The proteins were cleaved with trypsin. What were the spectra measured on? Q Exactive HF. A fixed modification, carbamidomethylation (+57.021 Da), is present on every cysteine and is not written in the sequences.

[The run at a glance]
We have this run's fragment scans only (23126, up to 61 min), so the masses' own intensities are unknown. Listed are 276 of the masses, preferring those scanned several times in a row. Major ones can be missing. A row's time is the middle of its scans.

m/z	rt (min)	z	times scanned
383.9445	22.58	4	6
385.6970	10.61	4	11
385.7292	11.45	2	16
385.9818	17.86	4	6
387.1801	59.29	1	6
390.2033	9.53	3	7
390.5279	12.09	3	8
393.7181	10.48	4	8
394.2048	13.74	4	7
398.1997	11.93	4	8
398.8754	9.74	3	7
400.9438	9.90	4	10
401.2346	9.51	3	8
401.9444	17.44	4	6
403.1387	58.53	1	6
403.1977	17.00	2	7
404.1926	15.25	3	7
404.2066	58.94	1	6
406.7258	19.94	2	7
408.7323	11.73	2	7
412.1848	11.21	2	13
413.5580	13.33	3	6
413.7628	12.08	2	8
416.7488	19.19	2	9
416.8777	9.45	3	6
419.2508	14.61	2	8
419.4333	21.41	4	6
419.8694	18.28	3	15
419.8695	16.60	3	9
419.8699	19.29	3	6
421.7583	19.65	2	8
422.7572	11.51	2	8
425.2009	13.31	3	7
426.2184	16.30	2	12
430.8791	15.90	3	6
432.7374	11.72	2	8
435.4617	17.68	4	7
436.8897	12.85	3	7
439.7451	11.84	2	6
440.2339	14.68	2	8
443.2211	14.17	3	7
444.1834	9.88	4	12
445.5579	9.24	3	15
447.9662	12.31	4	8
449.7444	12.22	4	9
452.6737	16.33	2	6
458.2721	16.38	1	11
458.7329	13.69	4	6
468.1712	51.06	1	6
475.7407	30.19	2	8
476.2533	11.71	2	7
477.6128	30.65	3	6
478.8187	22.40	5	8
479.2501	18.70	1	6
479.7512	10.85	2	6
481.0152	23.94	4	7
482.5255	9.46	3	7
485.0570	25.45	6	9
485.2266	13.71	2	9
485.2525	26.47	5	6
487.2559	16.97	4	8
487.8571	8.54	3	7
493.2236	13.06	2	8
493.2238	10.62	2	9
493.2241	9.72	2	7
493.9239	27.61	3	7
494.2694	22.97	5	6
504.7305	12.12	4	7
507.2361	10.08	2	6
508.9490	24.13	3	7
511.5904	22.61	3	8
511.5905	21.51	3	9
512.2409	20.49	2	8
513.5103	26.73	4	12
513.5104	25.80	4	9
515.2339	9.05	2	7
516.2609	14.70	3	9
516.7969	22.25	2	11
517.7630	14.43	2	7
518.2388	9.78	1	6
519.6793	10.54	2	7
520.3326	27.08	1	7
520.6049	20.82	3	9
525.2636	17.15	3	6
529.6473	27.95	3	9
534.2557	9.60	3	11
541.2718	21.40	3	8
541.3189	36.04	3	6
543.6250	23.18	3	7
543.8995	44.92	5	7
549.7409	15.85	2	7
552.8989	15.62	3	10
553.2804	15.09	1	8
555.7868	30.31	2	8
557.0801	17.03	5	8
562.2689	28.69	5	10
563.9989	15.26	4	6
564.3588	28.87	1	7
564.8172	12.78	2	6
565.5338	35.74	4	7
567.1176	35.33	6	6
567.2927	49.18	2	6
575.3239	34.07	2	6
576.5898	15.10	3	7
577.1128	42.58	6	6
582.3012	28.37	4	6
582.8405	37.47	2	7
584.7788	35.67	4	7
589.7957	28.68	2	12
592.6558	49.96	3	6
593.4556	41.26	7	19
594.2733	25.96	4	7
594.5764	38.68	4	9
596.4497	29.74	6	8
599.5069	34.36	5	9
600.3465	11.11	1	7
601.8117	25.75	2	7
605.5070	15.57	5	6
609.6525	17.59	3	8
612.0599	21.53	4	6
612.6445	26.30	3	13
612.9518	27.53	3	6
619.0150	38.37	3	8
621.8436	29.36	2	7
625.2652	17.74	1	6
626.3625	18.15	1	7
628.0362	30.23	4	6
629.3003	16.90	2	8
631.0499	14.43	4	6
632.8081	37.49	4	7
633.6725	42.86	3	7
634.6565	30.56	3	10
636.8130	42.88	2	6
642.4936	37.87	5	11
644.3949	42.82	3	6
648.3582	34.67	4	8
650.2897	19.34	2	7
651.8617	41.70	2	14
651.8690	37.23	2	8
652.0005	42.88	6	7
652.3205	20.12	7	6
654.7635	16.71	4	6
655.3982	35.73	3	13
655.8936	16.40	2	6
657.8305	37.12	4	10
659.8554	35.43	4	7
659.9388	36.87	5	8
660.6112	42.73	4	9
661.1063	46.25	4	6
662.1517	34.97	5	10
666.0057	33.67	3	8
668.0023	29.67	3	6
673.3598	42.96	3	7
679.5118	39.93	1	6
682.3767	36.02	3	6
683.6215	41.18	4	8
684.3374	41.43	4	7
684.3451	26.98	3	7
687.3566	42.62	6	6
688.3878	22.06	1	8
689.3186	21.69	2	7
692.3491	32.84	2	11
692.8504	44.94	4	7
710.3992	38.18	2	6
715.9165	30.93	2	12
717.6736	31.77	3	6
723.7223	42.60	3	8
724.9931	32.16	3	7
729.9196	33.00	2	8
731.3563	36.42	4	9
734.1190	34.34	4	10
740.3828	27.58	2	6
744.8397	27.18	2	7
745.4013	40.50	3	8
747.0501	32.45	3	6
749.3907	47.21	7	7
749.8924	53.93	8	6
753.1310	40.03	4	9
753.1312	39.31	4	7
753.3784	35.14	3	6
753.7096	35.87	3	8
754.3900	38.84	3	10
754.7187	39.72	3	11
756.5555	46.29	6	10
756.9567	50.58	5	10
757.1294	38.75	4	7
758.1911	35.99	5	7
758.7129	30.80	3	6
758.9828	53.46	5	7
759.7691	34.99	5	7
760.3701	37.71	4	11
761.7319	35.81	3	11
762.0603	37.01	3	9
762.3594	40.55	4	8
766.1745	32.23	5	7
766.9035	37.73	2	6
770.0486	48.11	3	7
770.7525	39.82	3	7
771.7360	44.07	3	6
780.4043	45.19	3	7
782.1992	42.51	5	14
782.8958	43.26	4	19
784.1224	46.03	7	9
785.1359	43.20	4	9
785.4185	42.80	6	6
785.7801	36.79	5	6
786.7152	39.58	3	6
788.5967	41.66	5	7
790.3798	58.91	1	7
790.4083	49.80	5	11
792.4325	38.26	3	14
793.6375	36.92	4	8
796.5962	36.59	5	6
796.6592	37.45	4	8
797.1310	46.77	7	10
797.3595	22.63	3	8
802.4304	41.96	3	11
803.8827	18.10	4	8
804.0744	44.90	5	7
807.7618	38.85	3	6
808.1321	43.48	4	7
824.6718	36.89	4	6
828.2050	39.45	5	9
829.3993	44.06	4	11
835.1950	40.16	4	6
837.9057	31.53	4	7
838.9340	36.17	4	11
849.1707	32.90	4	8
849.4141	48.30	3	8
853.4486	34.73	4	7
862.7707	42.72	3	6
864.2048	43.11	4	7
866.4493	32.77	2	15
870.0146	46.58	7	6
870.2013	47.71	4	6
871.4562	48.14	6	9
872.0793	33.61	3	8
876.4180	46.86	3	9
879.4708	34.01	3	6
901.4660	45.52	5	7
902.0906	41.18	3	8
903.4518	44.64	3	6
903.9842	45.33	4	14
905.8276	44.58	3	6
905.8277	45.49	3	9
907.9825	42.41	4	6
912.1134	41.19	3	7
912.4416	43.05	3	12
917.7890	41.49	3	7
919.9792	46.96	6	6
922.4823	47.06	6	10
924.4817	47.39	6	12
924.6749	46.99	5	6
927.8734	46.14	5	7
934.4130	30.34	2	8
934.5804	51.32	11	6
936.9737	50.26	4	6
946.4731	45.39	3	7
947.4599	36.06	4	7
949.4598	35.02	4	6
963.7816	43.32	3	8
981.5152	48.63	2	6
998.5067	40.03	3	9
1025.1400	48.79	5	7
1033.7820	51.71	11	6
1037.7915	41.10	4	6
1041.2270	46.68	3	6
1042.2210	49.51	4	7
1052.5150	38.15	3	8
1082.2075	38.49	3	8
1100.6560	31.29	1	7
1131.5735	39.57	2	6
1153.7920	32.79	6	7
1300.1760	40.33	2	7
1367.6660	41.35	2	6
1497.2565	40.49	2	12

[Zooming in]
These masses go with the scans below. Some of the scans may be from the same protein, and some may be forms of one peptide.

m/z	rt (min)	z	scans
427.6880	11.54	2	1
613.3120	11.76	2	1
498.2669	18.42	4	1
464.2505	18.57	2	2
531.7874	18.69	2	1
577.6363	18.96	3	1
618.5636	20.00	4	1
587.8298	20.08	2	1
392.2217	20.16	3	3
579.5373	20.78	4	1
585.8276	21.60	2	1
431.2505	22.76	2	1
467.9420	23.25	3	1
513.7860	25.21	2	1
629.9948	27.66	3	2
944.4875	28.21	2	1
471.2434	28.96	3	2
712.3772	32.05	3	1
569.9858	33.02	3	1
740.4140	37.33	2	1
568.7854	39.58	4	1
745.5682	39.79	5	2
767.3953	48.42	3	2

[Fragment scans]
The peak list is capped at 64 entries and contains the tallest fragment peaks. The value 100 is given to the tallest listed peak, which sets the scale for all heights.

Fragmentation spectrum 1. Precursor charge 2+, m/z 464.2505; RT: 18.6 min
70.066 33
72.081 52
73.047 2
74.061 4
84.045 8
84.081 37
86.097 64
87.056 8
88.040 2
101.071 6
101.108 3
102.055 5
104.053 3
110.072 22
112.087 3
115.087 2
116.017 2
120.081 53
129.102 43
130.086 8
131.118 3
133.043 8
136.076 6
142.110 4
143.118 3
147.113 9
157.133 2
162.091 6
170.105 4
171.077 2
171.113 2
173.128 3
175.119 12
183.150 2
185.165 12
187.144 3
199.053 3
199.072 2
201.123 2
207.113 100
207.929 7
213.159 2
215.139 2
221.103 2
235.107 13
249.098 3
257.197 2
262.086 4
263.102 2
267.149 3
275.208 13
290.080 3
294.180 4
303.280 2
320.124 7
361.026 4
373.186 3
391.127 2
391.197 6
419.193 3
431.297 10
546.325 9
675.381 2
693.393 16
Peaks accounted for: 207.113 (a2), 120.081 (immonium F), 72.081 (immonium V), 129.102 (y1-H2O), 84.081 (immonium K-NH3), 693.393 (y6), 235.107 (b2), 275.208 (y2), 431.297 (y4), 147.113 (y1), 546.325 (y5), 130.086 (y1-NH3), 320.124 (internal FDG), 391.197 (b7²⁺), 101.108 (immonium K), 419.193 (internal FDGV), 675.381 (y6-H2O), 263.102 (internal FD), 257.197 (y2-H2O), 88.040 (immonium D)
Peptide: SFFDGVKK 0.99

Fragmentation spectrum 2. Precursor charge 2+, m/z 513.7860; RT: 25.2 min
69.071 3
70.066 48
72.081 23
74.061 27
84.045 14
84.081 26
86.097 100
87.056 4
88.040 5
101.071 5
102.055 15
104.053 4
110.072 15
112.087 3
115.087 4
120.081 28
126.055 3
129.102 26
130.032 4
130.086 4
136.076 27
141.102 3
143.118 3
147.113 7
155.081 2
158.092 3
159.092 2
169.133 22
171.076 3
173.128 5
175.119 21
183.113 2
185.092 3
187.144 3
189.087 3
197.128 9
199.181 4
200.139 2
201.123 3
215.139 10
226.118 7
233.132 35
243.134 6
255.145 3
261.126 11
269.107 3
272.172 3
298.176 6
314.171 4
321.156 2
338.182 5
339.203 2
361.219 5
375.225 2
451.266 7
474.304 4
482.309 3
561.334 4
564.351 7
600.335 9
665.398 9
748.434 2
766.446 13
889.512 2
Peaks accounted for: 86.097 (immonium L/I), 233.132 (a2), 74.061 (immonium T), 136.076 (immonium Y), 175.119 (y1), 766.446 (y6), 261.126 (b2), 665.398 (y5), 197.128 (b2-CH4SO), 564.351 (y4), 451.266 (y3), 298.176 (b3-CH4SO), 338.182 (y2), 104.053 (immonium M), 158.092 (y1-NH3), 112.087 (immonium R-NH3), 321.156 (y2-NH3), 748.434 (y6-H2O)
Peptide: M[Oxidation]LTTLIYR 0.50; else M[Oxidation]LTTIIYR 0.50

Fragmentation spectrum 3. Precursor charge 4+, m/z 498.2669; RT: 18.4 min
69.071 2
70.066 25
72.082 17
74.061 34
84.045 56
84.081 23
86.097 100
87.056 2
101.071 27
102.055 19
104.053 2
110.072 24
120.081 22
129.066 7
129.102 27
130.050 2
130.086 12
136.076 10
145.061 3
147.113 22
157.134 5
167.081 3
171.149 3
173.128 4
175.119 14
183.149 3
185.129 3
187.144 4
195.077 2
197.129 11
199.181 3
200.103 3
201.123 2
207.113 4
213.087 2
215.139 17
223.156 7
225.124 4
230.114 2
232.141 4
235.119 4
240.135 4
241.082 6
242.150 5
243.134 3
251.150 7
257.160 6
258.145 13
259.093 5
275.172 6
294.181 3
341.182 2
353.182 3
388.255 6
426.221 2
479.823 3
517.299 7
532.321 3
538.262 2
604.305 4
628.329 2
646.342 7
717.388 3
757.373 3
Peaks accounted for: 86.097 (immonium L/I), 84.045 (immonium E-H2O), 74.061 (y1²⁺), 129.102 (y1-H2O), 101.071 (immonium Q), 84.081 (immonium K-NH3), 147.113 (y1), 102.055 (immonium E), 258.145 (y2-NH3), 130.086 (y1-NH3), 646.342 (y5), 517.299 (y4), 275.172 (y2), 257.160 (y2-H2O), 388.255 (y3), 757.373 (y6-NH3), 145.061 (b2), 628.329 (y5-H2O)
Peptide: SGTRKEELLTTQEELQK 0.90

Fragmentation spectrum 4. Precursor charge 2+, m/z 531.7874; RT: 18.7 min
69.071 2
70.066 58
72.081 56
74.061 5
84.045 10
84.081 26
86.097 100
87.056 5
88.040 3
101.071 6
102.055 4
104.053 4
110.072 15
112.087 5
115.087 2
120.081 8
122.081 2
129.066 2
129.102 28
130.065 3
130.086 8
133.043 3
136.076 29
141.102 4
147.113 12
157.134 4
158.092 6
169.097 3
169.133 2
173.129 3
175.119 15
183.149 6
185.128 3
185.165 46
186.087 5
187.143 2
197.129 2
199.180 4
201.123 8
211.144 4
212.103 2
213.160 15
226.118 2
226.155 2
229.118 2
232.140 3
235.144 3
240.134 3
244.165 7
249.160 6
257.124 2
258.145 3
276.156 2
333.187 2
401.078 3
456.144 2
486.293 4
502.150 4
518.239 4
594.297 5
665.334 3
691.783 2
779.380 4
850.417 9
Peaks accounted for: 86.097 (immonium L/I), 72.081 (immonium V), 185.165 (a2), 175.119 (y1), 213.160 (b2), 850.417 (y8), 120.081 (immonium F), 158.092 (y1-NH3), 74.061 (immonium T), 186.087 (internal AN), 112.087 (immonium R-NH3), 87.056 (immonium N), 594.297 (y5), 779.380 (y7), 157.134 (internal IA-CO), 665.334 (y6), 232.140 (y2), 185.128 (internal IA), 333.187 (y3), 257.124 (internal ANA)
Peptide: VIANANFTGR 0.99

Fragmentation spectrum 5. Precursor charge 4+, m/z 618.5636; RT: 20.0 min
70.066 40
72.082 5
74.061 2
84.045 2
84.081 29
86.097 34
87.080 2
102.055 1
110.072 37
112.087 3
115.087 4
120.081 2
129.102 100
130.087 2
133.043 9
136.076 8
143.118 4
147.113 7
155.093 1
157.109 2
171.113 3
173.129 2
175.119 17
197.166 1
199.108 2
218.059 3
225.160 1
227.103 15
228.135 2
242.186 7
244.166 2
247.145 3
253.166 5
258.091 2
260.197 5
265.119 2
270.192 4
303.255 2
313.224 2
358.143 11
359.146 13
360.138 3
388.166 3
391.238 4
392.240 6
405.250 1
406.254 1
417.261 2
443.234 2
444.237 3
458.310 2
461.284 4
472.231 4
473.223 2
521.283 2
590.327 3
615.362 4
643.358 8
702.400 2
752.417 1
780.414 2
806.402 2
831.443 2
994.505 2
Peaks accounted for: 70.066 (immonium P), 110.072 (immonium H), 86.097 (immonium L/I), 84.081 (immonium K-NH3), 175.119 (y1), 133.043 (immonium C(cam)), 643.358 (b5), 253.166 (b2-NH3), 461.284 (y4), 270.192 (b2), 615.362 (a5), 112.087 (immonium R-NH3), 590.327 (y5), 388.166 (internal CGIG), 120.081 (immonium F), 417.261 (b3), 84.045 (immonium E-H2O), 780.414 (b6), 157.109 (y1-H2O), 228.135 (internal GIG), 806.402 (y7), 74.061 (immonium T), 102.055 (immonium E), 752.417 (a6)
Peptide: IRFPEHCGIGIKPCSEEGTKR 0.90

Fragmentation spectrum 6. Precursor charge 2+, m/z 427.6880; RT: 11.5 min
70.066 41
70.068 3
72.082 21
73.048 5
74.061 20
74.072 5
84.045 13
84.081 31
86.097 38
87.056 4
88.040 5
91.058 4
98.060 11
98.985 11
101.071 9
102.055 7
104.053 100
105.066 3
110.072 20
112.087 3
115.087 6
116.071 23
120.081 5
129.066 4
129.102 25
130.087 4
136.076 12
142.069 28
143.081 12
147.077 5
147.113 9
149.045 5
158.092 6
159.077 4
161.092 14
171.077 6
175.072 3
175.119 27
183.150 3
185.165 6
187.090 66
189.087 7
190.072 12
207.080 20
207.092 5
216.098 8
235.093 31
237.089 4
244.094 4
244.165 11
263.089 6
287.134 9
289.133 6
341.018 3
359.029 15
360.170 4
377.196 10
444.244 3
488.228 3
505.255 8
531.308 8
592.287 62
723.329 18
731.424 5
Peaks accounted for: 104.053 (immonium M), 592.287 (y5), 235.093 (a2), 175.119 (y1), 723.329 (y6), 84.045 (immonium Q-NH3), 377.196 (y3), 101.071 (immonium Q), 287.134 (internal SQA), 505.255 (y4), 289.133 (y2-NH3), 263.089 (b2), 158.092 (y1-NH3), 360.170 (y3-NH3), 112.087 (immonium R-NH3), 488.228 (y4-NH3)
Peptide: MMSQAMR 0.99

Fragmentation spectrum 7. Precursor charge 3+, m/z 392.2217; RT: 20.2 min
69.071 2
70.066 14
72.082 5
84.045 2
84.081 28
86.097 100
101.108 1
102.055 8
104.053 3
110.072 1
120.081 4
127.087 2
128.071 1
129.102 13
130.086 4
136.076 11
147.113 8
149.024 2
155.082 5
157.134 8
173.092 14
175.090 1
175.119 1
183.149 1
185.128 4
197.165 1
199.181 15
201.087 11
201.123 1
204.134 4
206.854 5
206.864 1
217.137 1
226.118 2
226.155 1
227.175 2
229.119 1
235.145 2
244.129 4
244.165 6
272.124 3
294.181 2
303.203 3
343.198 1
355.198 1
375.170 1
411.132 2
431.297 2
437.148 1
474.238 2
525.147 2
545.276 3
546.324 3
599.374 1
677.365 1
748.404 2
Peaks accounted for: 86.097 (immonium L/I), 84.081 (immonium K-NH3), 199.181 (a2), 173.092 (internal AE-CO), 129.102 (y1-H2O), 201.087 (internal AE), 157.134 (internal IA-CO), 147.113 (y1), 102.055 (immonium E), 72.082 (immonium V), 244.129 (internal DK), 130.086 (y1-NH3), 185.128 (internal IA), 204.134 (y2), 104.053 (immonium M), 303.203 (y3), 272.124 (internal AEA), 546.324 (y5), 84.045 (immonium E-H2O), 431.297 (y4), 227.175 (b2), 748.404 (y7), 474.238 (internal MDKV), 677.365 (y6), 343.198 (internal DKV), 375.170 (internal MDK), 101.108 (immonium K)
Peptide: LIAEAMDKVGK 0.99

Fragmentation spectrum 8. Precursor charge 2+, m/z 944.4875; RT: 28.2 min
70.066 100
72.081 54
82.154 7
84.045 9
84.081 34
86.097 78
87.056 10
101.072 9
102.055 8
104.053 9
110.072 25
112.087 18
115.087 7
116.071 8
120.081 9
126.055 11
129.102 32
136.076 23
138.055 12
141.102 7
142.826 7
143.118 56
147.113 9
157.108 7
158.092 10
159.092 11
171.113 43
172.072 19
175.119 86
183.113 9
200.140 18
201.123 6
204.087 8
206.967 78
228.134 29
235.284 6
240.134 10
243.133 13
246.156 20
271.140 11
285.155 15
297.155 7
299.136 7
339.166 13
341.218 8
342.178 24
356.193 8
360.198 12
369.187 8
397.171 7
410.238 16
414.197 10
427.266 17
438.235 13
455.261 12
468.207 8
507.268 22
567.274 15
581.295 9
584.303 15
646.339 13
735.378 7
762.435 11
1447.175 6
Peaks accounted for: 175.119 (y1), 86.097 (immonium L/I), 143.118 (a2), 72.081 (immonium V), 171.113 (b2), 228.134 (b3), 342.178 (b4), 507.268 (y4), 246.156 (y2), 172.072 (internal GN), 112.087 (immonium R-NH3), 200.140 (a3), 427.266 (a5), 567.274 (b6-NH3), 285.155 (internal GNL), 584.303 (b6), 243.133 (internal LE), 438.235 (b5-NH3), 646.339 (y5-NH3), 360.198 (y3), 455.261 (b5), 271.140 (internal VGN), 762.435 (y6), 158.092 (y1-NH3), 414.197 (internal GNLE), 87.056 (immonium N), 120.081 (immonium F), 84.045 (immonium E-H2O), 102.055 (immonium E), 157.108 (y1-H2O)
Peptide: AVGNLELANDEVRFNAR 0.99

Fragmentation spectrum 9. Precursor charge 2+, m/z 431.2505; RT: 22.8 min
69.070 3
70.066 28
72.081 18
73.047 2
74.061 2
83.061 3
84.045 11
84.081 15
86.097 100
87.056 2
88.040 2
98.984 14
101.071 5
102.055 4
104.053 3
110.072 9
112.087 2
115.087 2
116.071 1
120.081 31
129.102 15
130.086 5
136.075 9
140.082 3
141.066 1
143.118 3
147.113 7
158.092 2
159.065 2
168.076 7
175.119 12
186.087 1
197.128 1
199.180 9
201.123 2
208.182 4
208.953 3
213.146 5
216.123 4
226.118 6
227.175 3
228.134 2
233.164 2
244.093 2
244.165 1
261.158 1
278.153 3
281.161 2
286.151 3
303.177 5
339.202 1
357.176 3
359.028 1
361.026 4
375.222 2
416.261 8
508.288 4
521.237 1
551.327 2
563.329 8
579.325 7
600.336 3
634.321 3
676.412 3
Peaks accounted for: 86.097 (immonium L/I), 120.081 (immonium F), 175.119 (y1), 84.045 (immonium Q-NH3), 563.329 (y4), 416.261 (y3), 168.076 (b2-H2O), 101.071 (a1), 303.177 (y2), 286.151 (y2-NH3), 676.412 (y5), 233.164 (internal LF-CO), 158.092 (a2), 112.087 (immonium R-NH3), 281.161 (b3-H2O), 261.158 (internal LF), 186.087 (b2)
Peptide: QGLFLQR 0.99

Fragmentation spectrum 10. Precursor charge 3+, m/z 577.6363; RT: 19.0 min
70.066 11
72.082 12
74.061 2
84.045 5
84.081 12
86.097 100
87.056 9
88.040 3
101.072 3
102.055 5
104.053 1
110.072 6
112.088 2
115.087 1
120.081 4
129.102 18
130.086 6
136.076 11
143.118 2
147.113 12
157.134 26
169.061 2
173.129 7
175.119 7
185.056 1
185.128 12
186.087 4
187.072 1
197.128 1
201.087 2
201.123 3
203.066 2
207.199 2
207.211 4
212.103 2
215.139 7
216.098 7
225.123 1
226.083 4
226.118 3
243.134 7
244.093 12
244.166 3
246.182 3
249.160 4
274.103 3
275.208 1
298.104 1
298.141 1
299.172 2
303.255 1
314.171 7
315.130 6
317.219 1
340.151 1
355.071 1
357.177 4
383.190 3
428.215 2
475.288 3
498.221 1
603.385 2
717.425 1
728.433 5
Peaks accounted for: 86.097 (immonium L/I), 157.134 (a2), 129.102 (y1-H2O), 147.113 (y1), 244.093 (internal NE), 185.128 (b2), 84.081 (immonium K-NH3), 72.082 (immonium V), 87.056 (immonium N), 243.134 (internal EL), 216.098 (internal NE-CO), 215.139 (internal LT), 130.086 (y1-NH3), 315.130 (internal ANE), 84.045 (immonium E-H2O), 102.055 (immonium E), 357.177 (internal NEL), 186.087 (internal AN), 226.083 (internal NE-H2O), 246.182 (y2), 475.288 (y5), 201.123 (y4-NH3²⁺), 88.040 (immonium D), 74.061 (y1²⁺), 603.385 (y6), 299.172 (b3), 428.215 (b4), 717.425 (y7), 187.072 (internal DA), 225.123 (internal EL-H2O), 197.128 (internal LT-H2O), 317.219 (y3)
Peptide: LANELTDAADNKGTAVK 0.99

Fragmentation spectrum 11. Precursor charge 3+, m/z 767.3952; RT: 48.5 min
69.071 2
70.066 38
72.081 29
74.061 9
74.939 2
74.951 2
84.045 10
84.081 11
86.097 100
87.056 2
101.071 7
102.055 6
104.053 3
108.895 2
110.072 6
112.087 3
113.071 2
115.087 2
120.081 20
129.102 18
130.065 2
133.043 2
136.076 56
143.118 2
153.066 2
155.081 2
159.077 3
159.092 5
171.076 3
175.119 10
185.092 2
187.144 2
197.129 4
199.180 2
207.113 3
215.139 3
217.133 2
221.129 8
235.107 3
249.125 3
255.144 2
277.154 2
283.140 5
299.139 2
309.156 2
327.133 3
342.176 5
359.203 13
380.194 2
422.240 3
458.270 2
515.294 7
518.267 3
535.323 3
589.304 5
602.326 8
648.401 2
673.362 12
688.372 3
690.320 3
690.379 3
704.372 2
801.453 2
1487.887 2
Peaks accounted for: 86.097 (immonium L/I), 136.076 (immonium Y), 72.081 (immonium V), 120.081 (immonium F), 84.045 (immonium Q-NH3), 175.119 (y1), 74.061 (a1), 221.129 (a2), 101.071 (immonium Q), 589.304 (y5), 197.129 (internal IT-H2O), 159.077 (internal SA), 688.372 (y6), 207.113 (internal FS-CO), 235.107 (internal FS), 215.139 (internal IT), 112.087 (immonium R-NH3), 518.267 (y4), 249.125 (b2), 801.453 (y7), 87.056 (immonium N), 133.043 (immonium C(cam)), 187.144 (internal IT-CO)
Peptide: TFSALGAYGCSVITALVAQNTR 0.90

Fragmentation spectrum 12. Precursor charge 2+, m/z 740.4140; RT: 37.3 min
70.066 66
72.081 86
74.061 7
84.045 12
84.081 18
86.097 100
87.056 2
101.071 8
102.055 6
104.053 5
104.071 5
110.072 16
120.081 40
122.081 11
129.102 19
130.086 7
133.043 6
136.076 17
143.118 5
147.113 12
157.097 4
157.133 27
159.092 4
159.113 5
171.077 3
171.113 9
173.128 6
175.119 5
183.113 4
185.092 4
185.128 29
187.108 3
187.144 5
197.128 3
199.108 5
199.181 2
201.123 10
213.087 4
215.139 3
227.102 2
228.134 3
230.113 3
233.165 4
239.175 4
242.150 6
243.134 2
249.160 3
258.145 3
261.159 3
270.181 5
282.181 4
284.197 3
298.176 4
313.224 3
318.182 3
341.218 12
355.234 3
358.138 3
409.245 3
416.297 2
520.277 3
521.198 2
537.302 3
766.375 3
Peaks accounted for: 86.097 (immonium L/I), 72.081 (immonium V), 120.081 (immonium F), 185.128 (b2), 157.133 (a2), 129.102 (y1-H2O), 84.081 (immonium K-NH3), 136.076 (immonium Y), 147.113 (y1), 84.045 (immonium Q-NH3), 341.218 (b4), 171.113 (internal GI), 101.071 (immonium Q), 130.086 (y1-NH3), 270.181 (internal LVG), 143.118 (internal GI-CO), 233.165 (internal IF-CO), 157.097 (internal VG), 358.138 (internal NDQ), 766.375 (y6), 228.134 (internal LN), 284.197 (b3), 537.302 (y4), 313.224 (a4), 520.277 (y4-NH3), 261.159 (internal IF), 318.182 (internal GIF), 409.245 (y3), 521.198 (internal NDQY), 87.056 (immonium N)
Peptide: ALVGIFLNDQYVK 0.99

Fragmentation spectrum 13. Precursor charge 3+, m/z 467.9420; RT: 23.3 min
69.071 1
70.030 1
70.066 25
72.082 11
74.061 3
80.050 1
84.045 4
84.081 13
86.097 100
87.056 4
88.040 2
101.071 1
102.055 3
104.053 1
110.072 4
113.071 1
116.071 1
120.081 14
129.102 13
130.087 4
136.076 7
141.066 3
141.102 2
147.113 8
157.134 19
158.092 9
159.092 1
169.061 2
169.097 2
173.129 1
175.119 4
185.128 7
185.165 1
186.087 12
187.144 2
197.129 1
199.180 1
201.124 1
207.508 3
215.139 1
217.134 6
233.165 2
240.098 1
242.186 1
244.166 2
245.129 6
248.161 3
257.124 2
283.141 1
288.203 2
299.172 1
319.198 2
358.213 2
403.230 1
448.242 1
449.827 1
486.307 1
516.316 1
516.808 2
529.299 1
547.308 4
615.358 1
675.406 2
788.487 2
Peaks accounted for: 86.097 (immonium L/I), 70.066 (immonium P), 157.134 (a2), 120.081 (immonium F), 84.081 (immonium K-NH3), 129.102 (y1-H2O), 186.087 (internal AN), 72.082 (immonium V), 158.092 (internal AN-CO), 147.113 (y1), 185.128 (b2), 245.129 (internal PF), 217.134 (internal PF-CO), 130.087 (y1-NH3), 84.045 (immonium E-H2O), 87.056 (immonium N), 547.308 (y5), 74.061 (y1²⁺), 102.055 (immonium E), 248.161 (y2), 675.406 (y6), 788.487 (y7), 358.213 (internal PFI), 257.124 (internal ANA), 516.808 (y9²⁺), 319.198 (y3), 141.102 (internal AP-CO), 169.097 (internal AP), 448.242 (y4), 242.186 (internal IK), 116.071 (y2-NH3²⁺), 529.299 (y5-H2O), 299.172 (b3), 283.141 (internal NAP), 486.307 (internal PFIK)
Peptide: LANAPFIKVEATK 0.99

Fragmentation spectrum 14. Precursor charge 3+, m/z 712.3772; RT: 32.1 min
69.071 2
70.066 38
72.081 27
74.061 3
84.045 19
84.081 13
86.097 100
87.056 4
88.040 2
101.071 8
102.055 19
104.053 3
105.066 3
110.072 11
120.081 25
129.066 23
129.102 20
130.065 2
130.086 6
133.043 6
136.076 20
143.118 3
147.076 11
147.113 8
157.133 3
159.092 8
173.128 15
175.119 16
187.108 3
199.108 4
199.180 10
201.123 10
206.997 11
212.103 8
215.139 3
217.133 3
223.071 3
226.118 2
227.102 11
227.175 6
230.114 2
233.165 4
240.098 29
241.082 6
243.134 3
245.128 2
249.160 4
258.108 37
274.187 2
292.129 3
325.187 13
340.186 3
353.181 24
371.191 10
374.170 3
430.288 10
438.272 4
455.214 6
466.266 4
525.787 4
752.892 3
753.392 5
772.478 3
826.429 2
Peaks accounted for: 86.097 (immonium L/I), 70.066 (immonium P), 258.108 (b2), 240.098 (b2-H2O), 72.081 (immonium V), 120.081 (immonium F), 353.181 (b3-H2O), 136.076 (immonium Y), 84.045 (immonium E-H2O), 102.055 (a1), 175.119 (y1), 84.081 (immonium K-NH3), 227.102 (internal PE), 371.191 (b3), 199.180 (internal II-CO), 430.288 (y3), 101.071 (immonium Q), 227.175 (internal II), 241.082 (b2-NH3), 455.214 (internal PEID), 753.392 (y12²⁺ iso1), 199.108 (internal PE-CO), 466.266 (b4-H2O), 525.787 (y8²⁺), 752.892 (y12²⁺), 340.186 (internal PEI), 217.133 (internal FP-CO), 243.134 (internal EI), 215.139 (internal EI-CO), 374.170 (internal FPE), 772.478 (y6), 245.128 (internal FP), 274.187 (y2), 88.040 (immonium D), 230.114 (a2), 826.429 (y13²⁺)
Peptide: EQIIFPEIDYDKVDRVR 0.99

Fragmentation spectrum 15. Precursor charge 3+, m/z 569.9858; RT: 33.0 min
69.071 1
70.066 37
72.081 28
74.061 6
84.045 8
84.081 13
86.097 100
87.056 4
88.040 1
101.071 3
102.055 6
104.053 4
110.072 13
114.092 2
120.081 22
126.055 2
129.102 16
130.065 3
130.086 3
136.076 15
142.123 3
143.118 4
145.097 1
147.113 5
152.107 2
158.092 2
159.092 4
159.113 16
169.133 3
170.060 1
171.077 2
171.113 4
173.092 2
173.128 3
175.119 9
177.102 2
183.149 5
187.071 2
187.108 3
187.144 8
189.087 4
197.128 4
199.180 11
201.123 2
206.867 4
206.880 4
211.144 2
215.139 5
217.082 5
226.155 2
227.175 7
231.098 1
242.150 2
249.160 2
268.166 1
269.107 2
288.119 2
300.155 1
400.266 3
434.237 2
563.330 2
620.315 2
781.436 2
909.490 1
Peaks accounted for: 86.097 (immonium L/I), 70.066 (immonium P), 120.081 (immonium F), 136.076 (immonium Y), 84.081 (immonium K-NH3), 175.119 (y1), 84.045 (immonium E-H2O), 187.144 (a2), 102.055 (immonium E), 74.061 (immonium T), 215.139 (b2), 197.128 (b2-H2O), 171.113 (internal GI), 143.118 (internal GI-CO), 400.266 (y3), 242.150 (internal GIA), 563.330 (y4), 187.071 (internal EG), 288.119 (internal TEG), 226.155 (internal PK), 173.092 (internal AT), 158.092 (y1-NH3), 781.436 (y6), 909.490 (y8), 231.098 (internal TE), 300.155 (internal EGI), 145.097 (internal AT-CO)
Peptide: LTEGIATLGAAFYPKR 0.90

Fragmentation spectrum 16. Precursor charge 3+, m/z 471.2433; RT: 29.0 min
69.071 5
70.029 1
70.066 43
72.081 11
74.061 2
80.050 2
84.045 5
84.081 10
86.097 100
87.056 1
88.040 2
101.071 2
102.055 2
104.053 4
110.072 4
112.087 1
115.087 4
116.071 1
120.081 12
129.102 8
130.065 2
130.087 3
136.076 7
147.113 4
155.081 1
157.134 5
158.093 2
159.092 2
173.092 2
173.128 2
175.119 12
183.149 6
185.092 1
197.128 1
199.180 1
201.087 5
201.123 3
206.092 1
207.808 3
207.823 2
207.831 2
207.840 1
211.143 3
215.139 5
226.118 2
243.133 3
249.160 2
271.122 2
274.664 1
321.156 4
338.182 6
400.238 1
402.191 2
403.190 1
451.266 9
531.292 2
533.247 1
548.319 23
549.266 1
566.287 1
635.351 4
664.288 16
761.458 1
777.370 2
Peaks accounted for: 86.097 (immonium L/I), 70.066 (immonium P), 548.319 (y4), 664.288 (b5), 175.119 (y1), 120.081 (immonium F), 451.266 (y3), 136.076 (immonium Y), 338.182 (y2), 183.149 (internal PL-CO), 104.053 (immonium M), 635.351 (y5), 321.156 (y2-NH3), 211.143 (internal PL), 201.123 (internal LS), 402.191 (b3), 271.122 (b2-NH3), 531.292 (y4-NH3), 158.093 (y1-NH3), 173.128 (internal LS-CO), 777.370 (b6), 88.040 (immonium D), 87.056 (immonium N), 533.247 (internal RNFD), 274.664 (y4²⁺), 185.092 (internal SP), 112.087 (immonium R-NH3)
Peptide: MRNFDLSPLYR 0.99

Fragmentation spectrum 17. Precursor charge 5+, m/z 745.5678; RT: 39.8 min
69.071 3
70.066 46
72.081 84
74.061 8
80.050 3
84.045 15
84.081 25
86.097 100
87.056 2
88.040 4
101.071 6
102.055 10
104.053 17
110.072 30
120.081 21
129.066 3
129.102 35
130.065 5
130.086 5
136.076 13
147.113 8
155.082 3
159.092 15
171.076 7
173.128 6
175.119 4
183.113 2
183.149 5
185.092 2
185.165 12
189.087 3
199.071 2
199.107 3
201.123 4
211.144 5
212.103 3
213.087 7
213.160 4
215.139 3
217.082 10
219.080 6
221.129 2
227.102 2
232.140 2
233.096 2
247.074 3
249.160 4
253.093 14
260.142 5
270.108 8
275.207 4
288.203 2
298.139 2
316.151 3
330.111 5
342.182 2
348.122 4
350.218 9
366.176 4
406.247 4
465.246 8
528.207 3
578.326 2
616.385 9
Peaks accounted for: 86.097 (immonium L/I), 72.081 (immonium V), 70.066 (immonium P), 129.102 (y1-H2O), 110.072 (immonium H), 84.081 (immonium K-NH3), 104.053 (immonium M), 84.045 (immonium E-H2O), 159.092 (immonium W), 253.093 (internal HD), 185.165 (a2), 217.082 (internal SE), 102.055 (immonium E), 616.385 (y5), 350.218 (b3), 74.061 (y1²⁺), 270.108 (internal PGD), 147.113 (y1), 465.246 (b4), 213.087 (internal DP), 173.128 (internal IS-CO), 219.080 (internal DM-CO), 183.149 (internal PI-CO), 211.144 (internal PI), 260.142 (internal MK), 130.086 (y1-NH3), 330.111 (internal SEM-H2O), 366.176 (internal IHD), 213.160 (b2), 348.122 (internal SEM), 406.247 (y3), 201.123 (internal IS), 275.207 (y2), 88.040 (immonium D), 528.207 (internal PDWE), 316.151 (internal DIS), 199.107 (internal EP-CO), 189.087 (internal SE-CO), 247.074 (internal DM), 155.082 (internal PG), 227.102 (internal EP), 185.092 (internal DP-CO), 87.056 (immonium N), 342.182 (internal PIM), 183.113 (internal IS-H2O), 298.139 (internal DIS-H2O), 578.326 (b5), 233.096 (internal MT), 199.071 (internal SE-H2O)
Peptide: VIHDISEMNRIEPGDVLVTDMTDPDWEPIMKK 0.90

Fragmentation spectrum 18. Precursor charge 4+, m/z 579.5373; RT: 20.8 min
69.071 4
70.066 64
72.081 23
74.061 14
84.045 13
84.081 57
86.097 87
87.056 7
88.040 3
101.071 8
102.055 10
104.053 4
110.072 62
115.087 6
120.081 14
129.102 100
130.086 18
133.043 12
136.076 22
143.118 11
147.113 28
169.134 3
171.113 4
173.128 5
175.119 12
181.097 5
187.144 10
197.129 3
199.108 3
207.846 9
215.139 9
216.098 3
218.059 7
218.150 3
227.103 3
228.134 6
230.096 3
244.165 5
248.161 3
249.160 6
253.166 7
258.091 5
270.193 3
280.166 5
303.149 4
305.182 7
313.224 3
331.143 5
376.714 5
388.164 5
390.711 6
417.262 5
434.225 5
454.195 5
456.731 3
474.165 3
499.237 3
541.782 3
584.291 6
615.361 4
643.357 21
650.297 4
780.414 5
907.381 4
Relative to scan 5, this peptide measures about 156.11 Da lighter. Recurring here: scan 5's b2, b3, b5 and b6. Shifted by that mass: that scan's y4 to 305.182 (y3 here), y5 to 434.225 (y4 here), y7 to 650.297 (y6 here).
Peaks accounted for: 129.102 (y1-H2O), 86.097 (immonium L/I), 70.066 (immonium P), 110.072 (immonium H), 84.081 (immonium K-NH3), 147.113 (y1), 643.357 (b5), 130.086 (y1-NH3), 74.061 (y1²⁺), 120.081 (immonium F), 84.045 (immonium E-H2O), 133.043 (immonium C(cam)), 143.118 (internal GI-CO), 102.055 (immonium E), 253.166 (b2-NH3), 218.059 (internal CG), 305.182 (y3), 390.711 (b6²⁺), 228.134 (internal GIG), 584.291 (b10²⁺), 417.262 (b3), 454.195 (y8²⁺), 434.225 (y4), 258.091 (internal PC), 780.414 (b6), 331.143 (internal CGI), 388.164 (internal CGIG), 650.297 (y6), 171.113 (internal GI), 615.361 (a5), 907.381 (y8), 230.096 (internal PC-CO), 270.193 (b2), 499.237 (b8²⁺), 227.103 (internal PE), 248.161 (y2), 199.108 (internal PE-CO), 474.165 (internal PCSE)
Peptide: IRFPEHCGIGIKPCSEEGTK 0.99

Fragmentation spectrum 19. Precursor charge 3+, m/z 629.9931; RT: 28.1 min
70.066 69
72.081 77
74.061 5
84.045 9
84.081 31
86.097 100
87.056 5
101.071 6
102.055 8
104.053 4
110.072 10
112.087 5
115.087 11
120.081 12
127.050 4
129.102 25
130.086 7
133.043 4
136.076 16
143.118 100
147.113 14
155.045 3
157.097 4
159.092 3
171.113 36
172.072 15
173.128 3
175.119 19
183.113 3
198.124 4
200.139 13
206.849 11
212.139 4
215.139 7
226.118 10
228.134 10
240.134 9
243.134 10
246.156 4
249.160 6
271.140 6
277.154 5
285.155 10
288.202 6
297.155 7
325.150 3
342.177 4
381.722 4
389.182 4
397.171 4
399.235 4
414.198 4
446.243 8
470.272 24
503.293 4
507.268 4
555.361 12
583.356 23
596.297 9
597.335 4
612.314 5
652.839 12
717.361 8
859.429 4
The same neutral mass as scan 8, at another charge and at about the same time. Recurring here: that scan's b2, b3, b4, y1, y2 and y4.
Peaks accounted for: 143.118 (a2), 86.097 (immonium L/I), 72.081 (immonium V), 171.113 (b2), 129.102 (internal VG-CO), 175.119 (y1), 172.072 (internal GN), 200.139 (a3), 120.081 (immonium F), 652.839 (y11²⁺), 228.134 (b3), 285.155 (internal GNL), 243.134 (internal LE), 596.297 (y10²⁺), 84.045 (immonium E-H2O), 102.055 (immonium E), 717.361 (y12²⁺), 446.243 (y7²⁺), 215.139 (internal LE-CO), 271.140 (internal VGN), 87.056 (immonium N), 112.087 (immonium R-NH3), 859.429 (y15²⁺), 507.268 (y4), 381.722 (y6²⁺), 342.177 (b4), 157.097 (internal VG), 246.156 (y2), 414.198 (internal GNLE), 325.150 (b4-NH3)
Peptide: AVGNLELANDEVRFNAR 0.99

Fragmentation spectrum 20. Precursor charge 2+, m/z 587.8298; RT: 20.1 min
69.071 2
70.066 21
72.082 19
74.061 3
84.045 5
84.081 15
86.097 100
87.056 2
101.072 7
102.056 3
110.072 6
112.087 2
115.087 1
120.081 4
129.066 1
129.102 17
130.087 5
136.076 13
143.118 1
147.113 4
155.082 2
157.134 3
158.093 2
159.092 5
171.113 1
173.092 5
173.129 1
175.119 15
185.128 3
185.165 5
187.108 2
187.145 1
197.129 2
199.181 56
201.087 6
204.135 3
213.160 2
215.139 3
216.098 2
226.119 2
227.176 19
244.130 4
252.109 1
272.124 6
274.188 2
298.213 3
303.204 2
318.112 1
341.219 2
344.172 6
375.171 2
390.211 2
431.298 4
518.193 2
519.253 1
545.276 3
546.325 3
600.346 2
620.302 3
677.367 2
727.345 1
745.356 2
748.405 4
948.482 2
The same neutral mass as scan 7, in a different charge state and at about the same time. Recurring here: that scan's b2, y1, y2, y3, y4, y5, y6 and y7.
Peaks accounted for: 86.097 (immonium L/I), 199.181 (a2), 227.176 (b2), 72.082 (immonium V), 129.102 (y1-H2O), 84.081 (immonium K-NH3), 201.087 (internal AE), 272.124 (internal AEA), 84.045 (immonium E-H2O), 130.087 (y1-NH3), 173.092 (internal AE-CO), 431.298 (y4), 244.130 (internal DK), 147.113 (y1), 748.405 (y7), 204.135 (y2), 298.213 (b3), 102.056 (immonium E), 546.325 (y5), 157.134 (internal IA-CO), 185.128 (internal IA), 948.482 (y9), 303.204 (y3), 187.108 (y2-NH3), 375.171 (internal MDK), 677.367 (y6), 318.112 (internal AMD)
Peptide: LIAEAMDKVGK 0.99

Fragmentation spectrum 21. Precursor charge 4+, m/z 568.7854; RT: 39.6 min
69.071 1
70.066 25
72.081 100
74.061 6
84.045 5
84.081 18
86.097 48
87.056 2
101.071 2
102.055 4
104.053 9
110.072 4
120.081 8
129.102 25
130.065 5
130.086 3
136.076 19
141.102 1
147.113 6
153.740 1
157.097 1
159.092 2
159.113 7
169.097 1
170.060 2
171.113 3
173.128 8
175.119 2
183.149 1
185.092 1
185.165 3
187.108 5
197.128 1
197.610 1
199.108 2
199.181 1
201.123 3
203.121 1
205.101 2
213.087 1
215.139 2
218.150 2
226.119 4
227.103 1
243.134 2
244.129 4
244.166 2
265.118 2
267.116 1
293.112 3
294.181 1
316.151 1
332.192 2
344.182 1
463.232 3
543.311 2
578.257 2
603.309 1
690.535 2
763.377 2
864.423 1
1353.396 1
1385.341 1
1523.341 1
Peaks accounted for: 72.081 (immonium V), 86.097 (immonium L/I), 129.102 (y1-H2O), 136.076 (immonium Y), 84.081 (immonium K-NH3), 104.053 (immonium M), 159.113 (a2), 74.061 (y1²⁺), 147.113 (y1), 187.108 (b2), 84.045 (immonium E-H2O), 102.055 (immonium E), 244.129 (internal DK), 130.086 (y1-NH3), 201.123 (y2-NH3), 293.112 (internal YE), 463.232 (y4), 763.377 (y7), 243.134 (internal IE), 218.150 (y2), 543.311 (b5), 578.257 (y5), 87.056 (immonium N), 332.192 (y3), 215.139 (internal IE-CO), 265.118 (internal YE-CO), 864.423 (y8), 169.097 (b2-H2O), 316.151 (internal SLD), 344.182 (internal IET)
Peptide: VSLDKVIETMYETGKDMNAK 0.90

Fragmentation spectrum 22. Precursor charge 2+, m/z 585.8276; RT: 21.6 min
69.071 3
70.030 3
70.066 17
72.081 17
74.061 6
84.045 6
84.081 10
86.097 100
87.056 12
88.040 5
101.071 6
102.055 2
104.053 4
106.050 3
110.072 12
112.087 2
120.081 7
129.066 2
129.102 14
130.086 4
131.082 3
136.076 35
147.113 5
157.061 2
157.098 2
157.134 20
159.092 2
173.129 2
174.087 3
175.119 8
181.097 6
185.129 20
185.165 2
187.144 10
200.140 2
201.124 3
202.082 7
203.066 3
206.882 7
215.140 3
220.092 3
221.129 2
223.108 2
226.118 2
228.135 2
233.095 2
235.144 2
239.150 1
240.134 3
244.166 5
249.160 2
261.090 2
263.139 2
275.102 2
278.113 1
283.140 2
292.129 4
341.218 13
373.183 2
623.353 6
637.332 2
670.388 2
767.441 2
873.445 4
Peaks accounted for: 86.097 (immonium L/I), 185.129 (b2), 157.134 (a2), 70.066 (immonium P), 87.056 (immonium N), 202.082 (y2-H2O), 84.045 (immonium E-H2O), 88.040 (y1-H2O), 873.445 (y8), 220.092 (y2), 203.066 (y2-NH3), 201.124 (internal IS), 106.050 (y1), 102.055 (immonium E), 228.135 (internal LN), 200.140 (internal LN-CO), 173.129 (internal IS-CO), 112.087 (immonium R-NH3), 670.388 (b6), 767.441 (b7), 373.183 (internal SER)
Peptide: IAISERPALNS 0.99

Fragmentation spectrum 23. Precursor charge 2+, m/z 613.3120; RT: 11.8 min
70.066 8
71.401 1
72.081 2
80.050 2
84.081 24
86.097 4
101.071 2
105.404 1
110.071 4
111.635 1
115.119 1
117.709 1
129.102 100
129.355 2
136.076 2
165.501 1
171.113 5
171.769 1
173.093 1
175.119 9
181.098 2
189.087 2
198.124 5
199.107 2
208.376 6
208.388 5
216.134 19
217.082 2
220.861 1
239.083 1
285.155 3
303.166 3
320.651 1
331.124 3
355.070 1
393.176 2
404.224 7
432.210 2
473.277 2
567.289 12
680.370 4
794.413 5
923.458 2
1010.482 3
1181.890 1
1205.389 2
Peaks accounted for: none
Peptide: not identified

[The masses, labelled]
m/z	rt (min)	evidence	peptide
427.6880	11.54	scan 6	MMSQAMR
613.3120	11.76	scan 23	unassigned
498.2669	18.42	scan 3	SGTRKEELLTTQEELQK
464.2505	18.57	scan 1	SFFDGVKK
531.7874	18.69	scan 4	VIANANFTGR
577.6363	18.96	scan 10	LANELTDAADNKGTAVK
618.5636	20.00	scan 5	IRFPEHCGIGIKPCSEEGTKR
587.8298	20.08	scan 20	LIAEAMDKVGK
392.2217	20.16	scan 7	LIAEAMDKVGK
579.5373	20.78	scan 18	IRFPEHCGIGIKPCSEEGTK
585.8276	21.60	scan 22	IAISERPALNS
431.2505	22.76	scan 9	QGLFLQR
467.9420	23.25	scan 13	LANAPFIKVEATK
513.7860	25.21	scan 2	M[Oxidation]LTTLIYR (I or L uncertain)
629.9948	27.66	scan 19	AVGNLELANDEVRFNAR
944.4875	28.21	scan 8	AVGNLELANDEVRFNAR
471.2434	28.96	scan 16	MRNFDLSPLYR
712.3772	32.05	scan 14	EQIIFPEIDYDKVDRVR
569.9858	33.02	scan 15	LTEGIATLGAAFYPKR
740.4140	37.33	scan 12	ALVGIFLNDQYVK
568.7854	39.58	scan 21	VSLDKVIETMYETGKDMNAK
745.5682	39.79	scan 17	VIHDISEMNRIEPGDVLVTDMTDPDWEPIMKK
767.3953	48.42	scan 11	TFSALGAYGCSVITALVAQNTR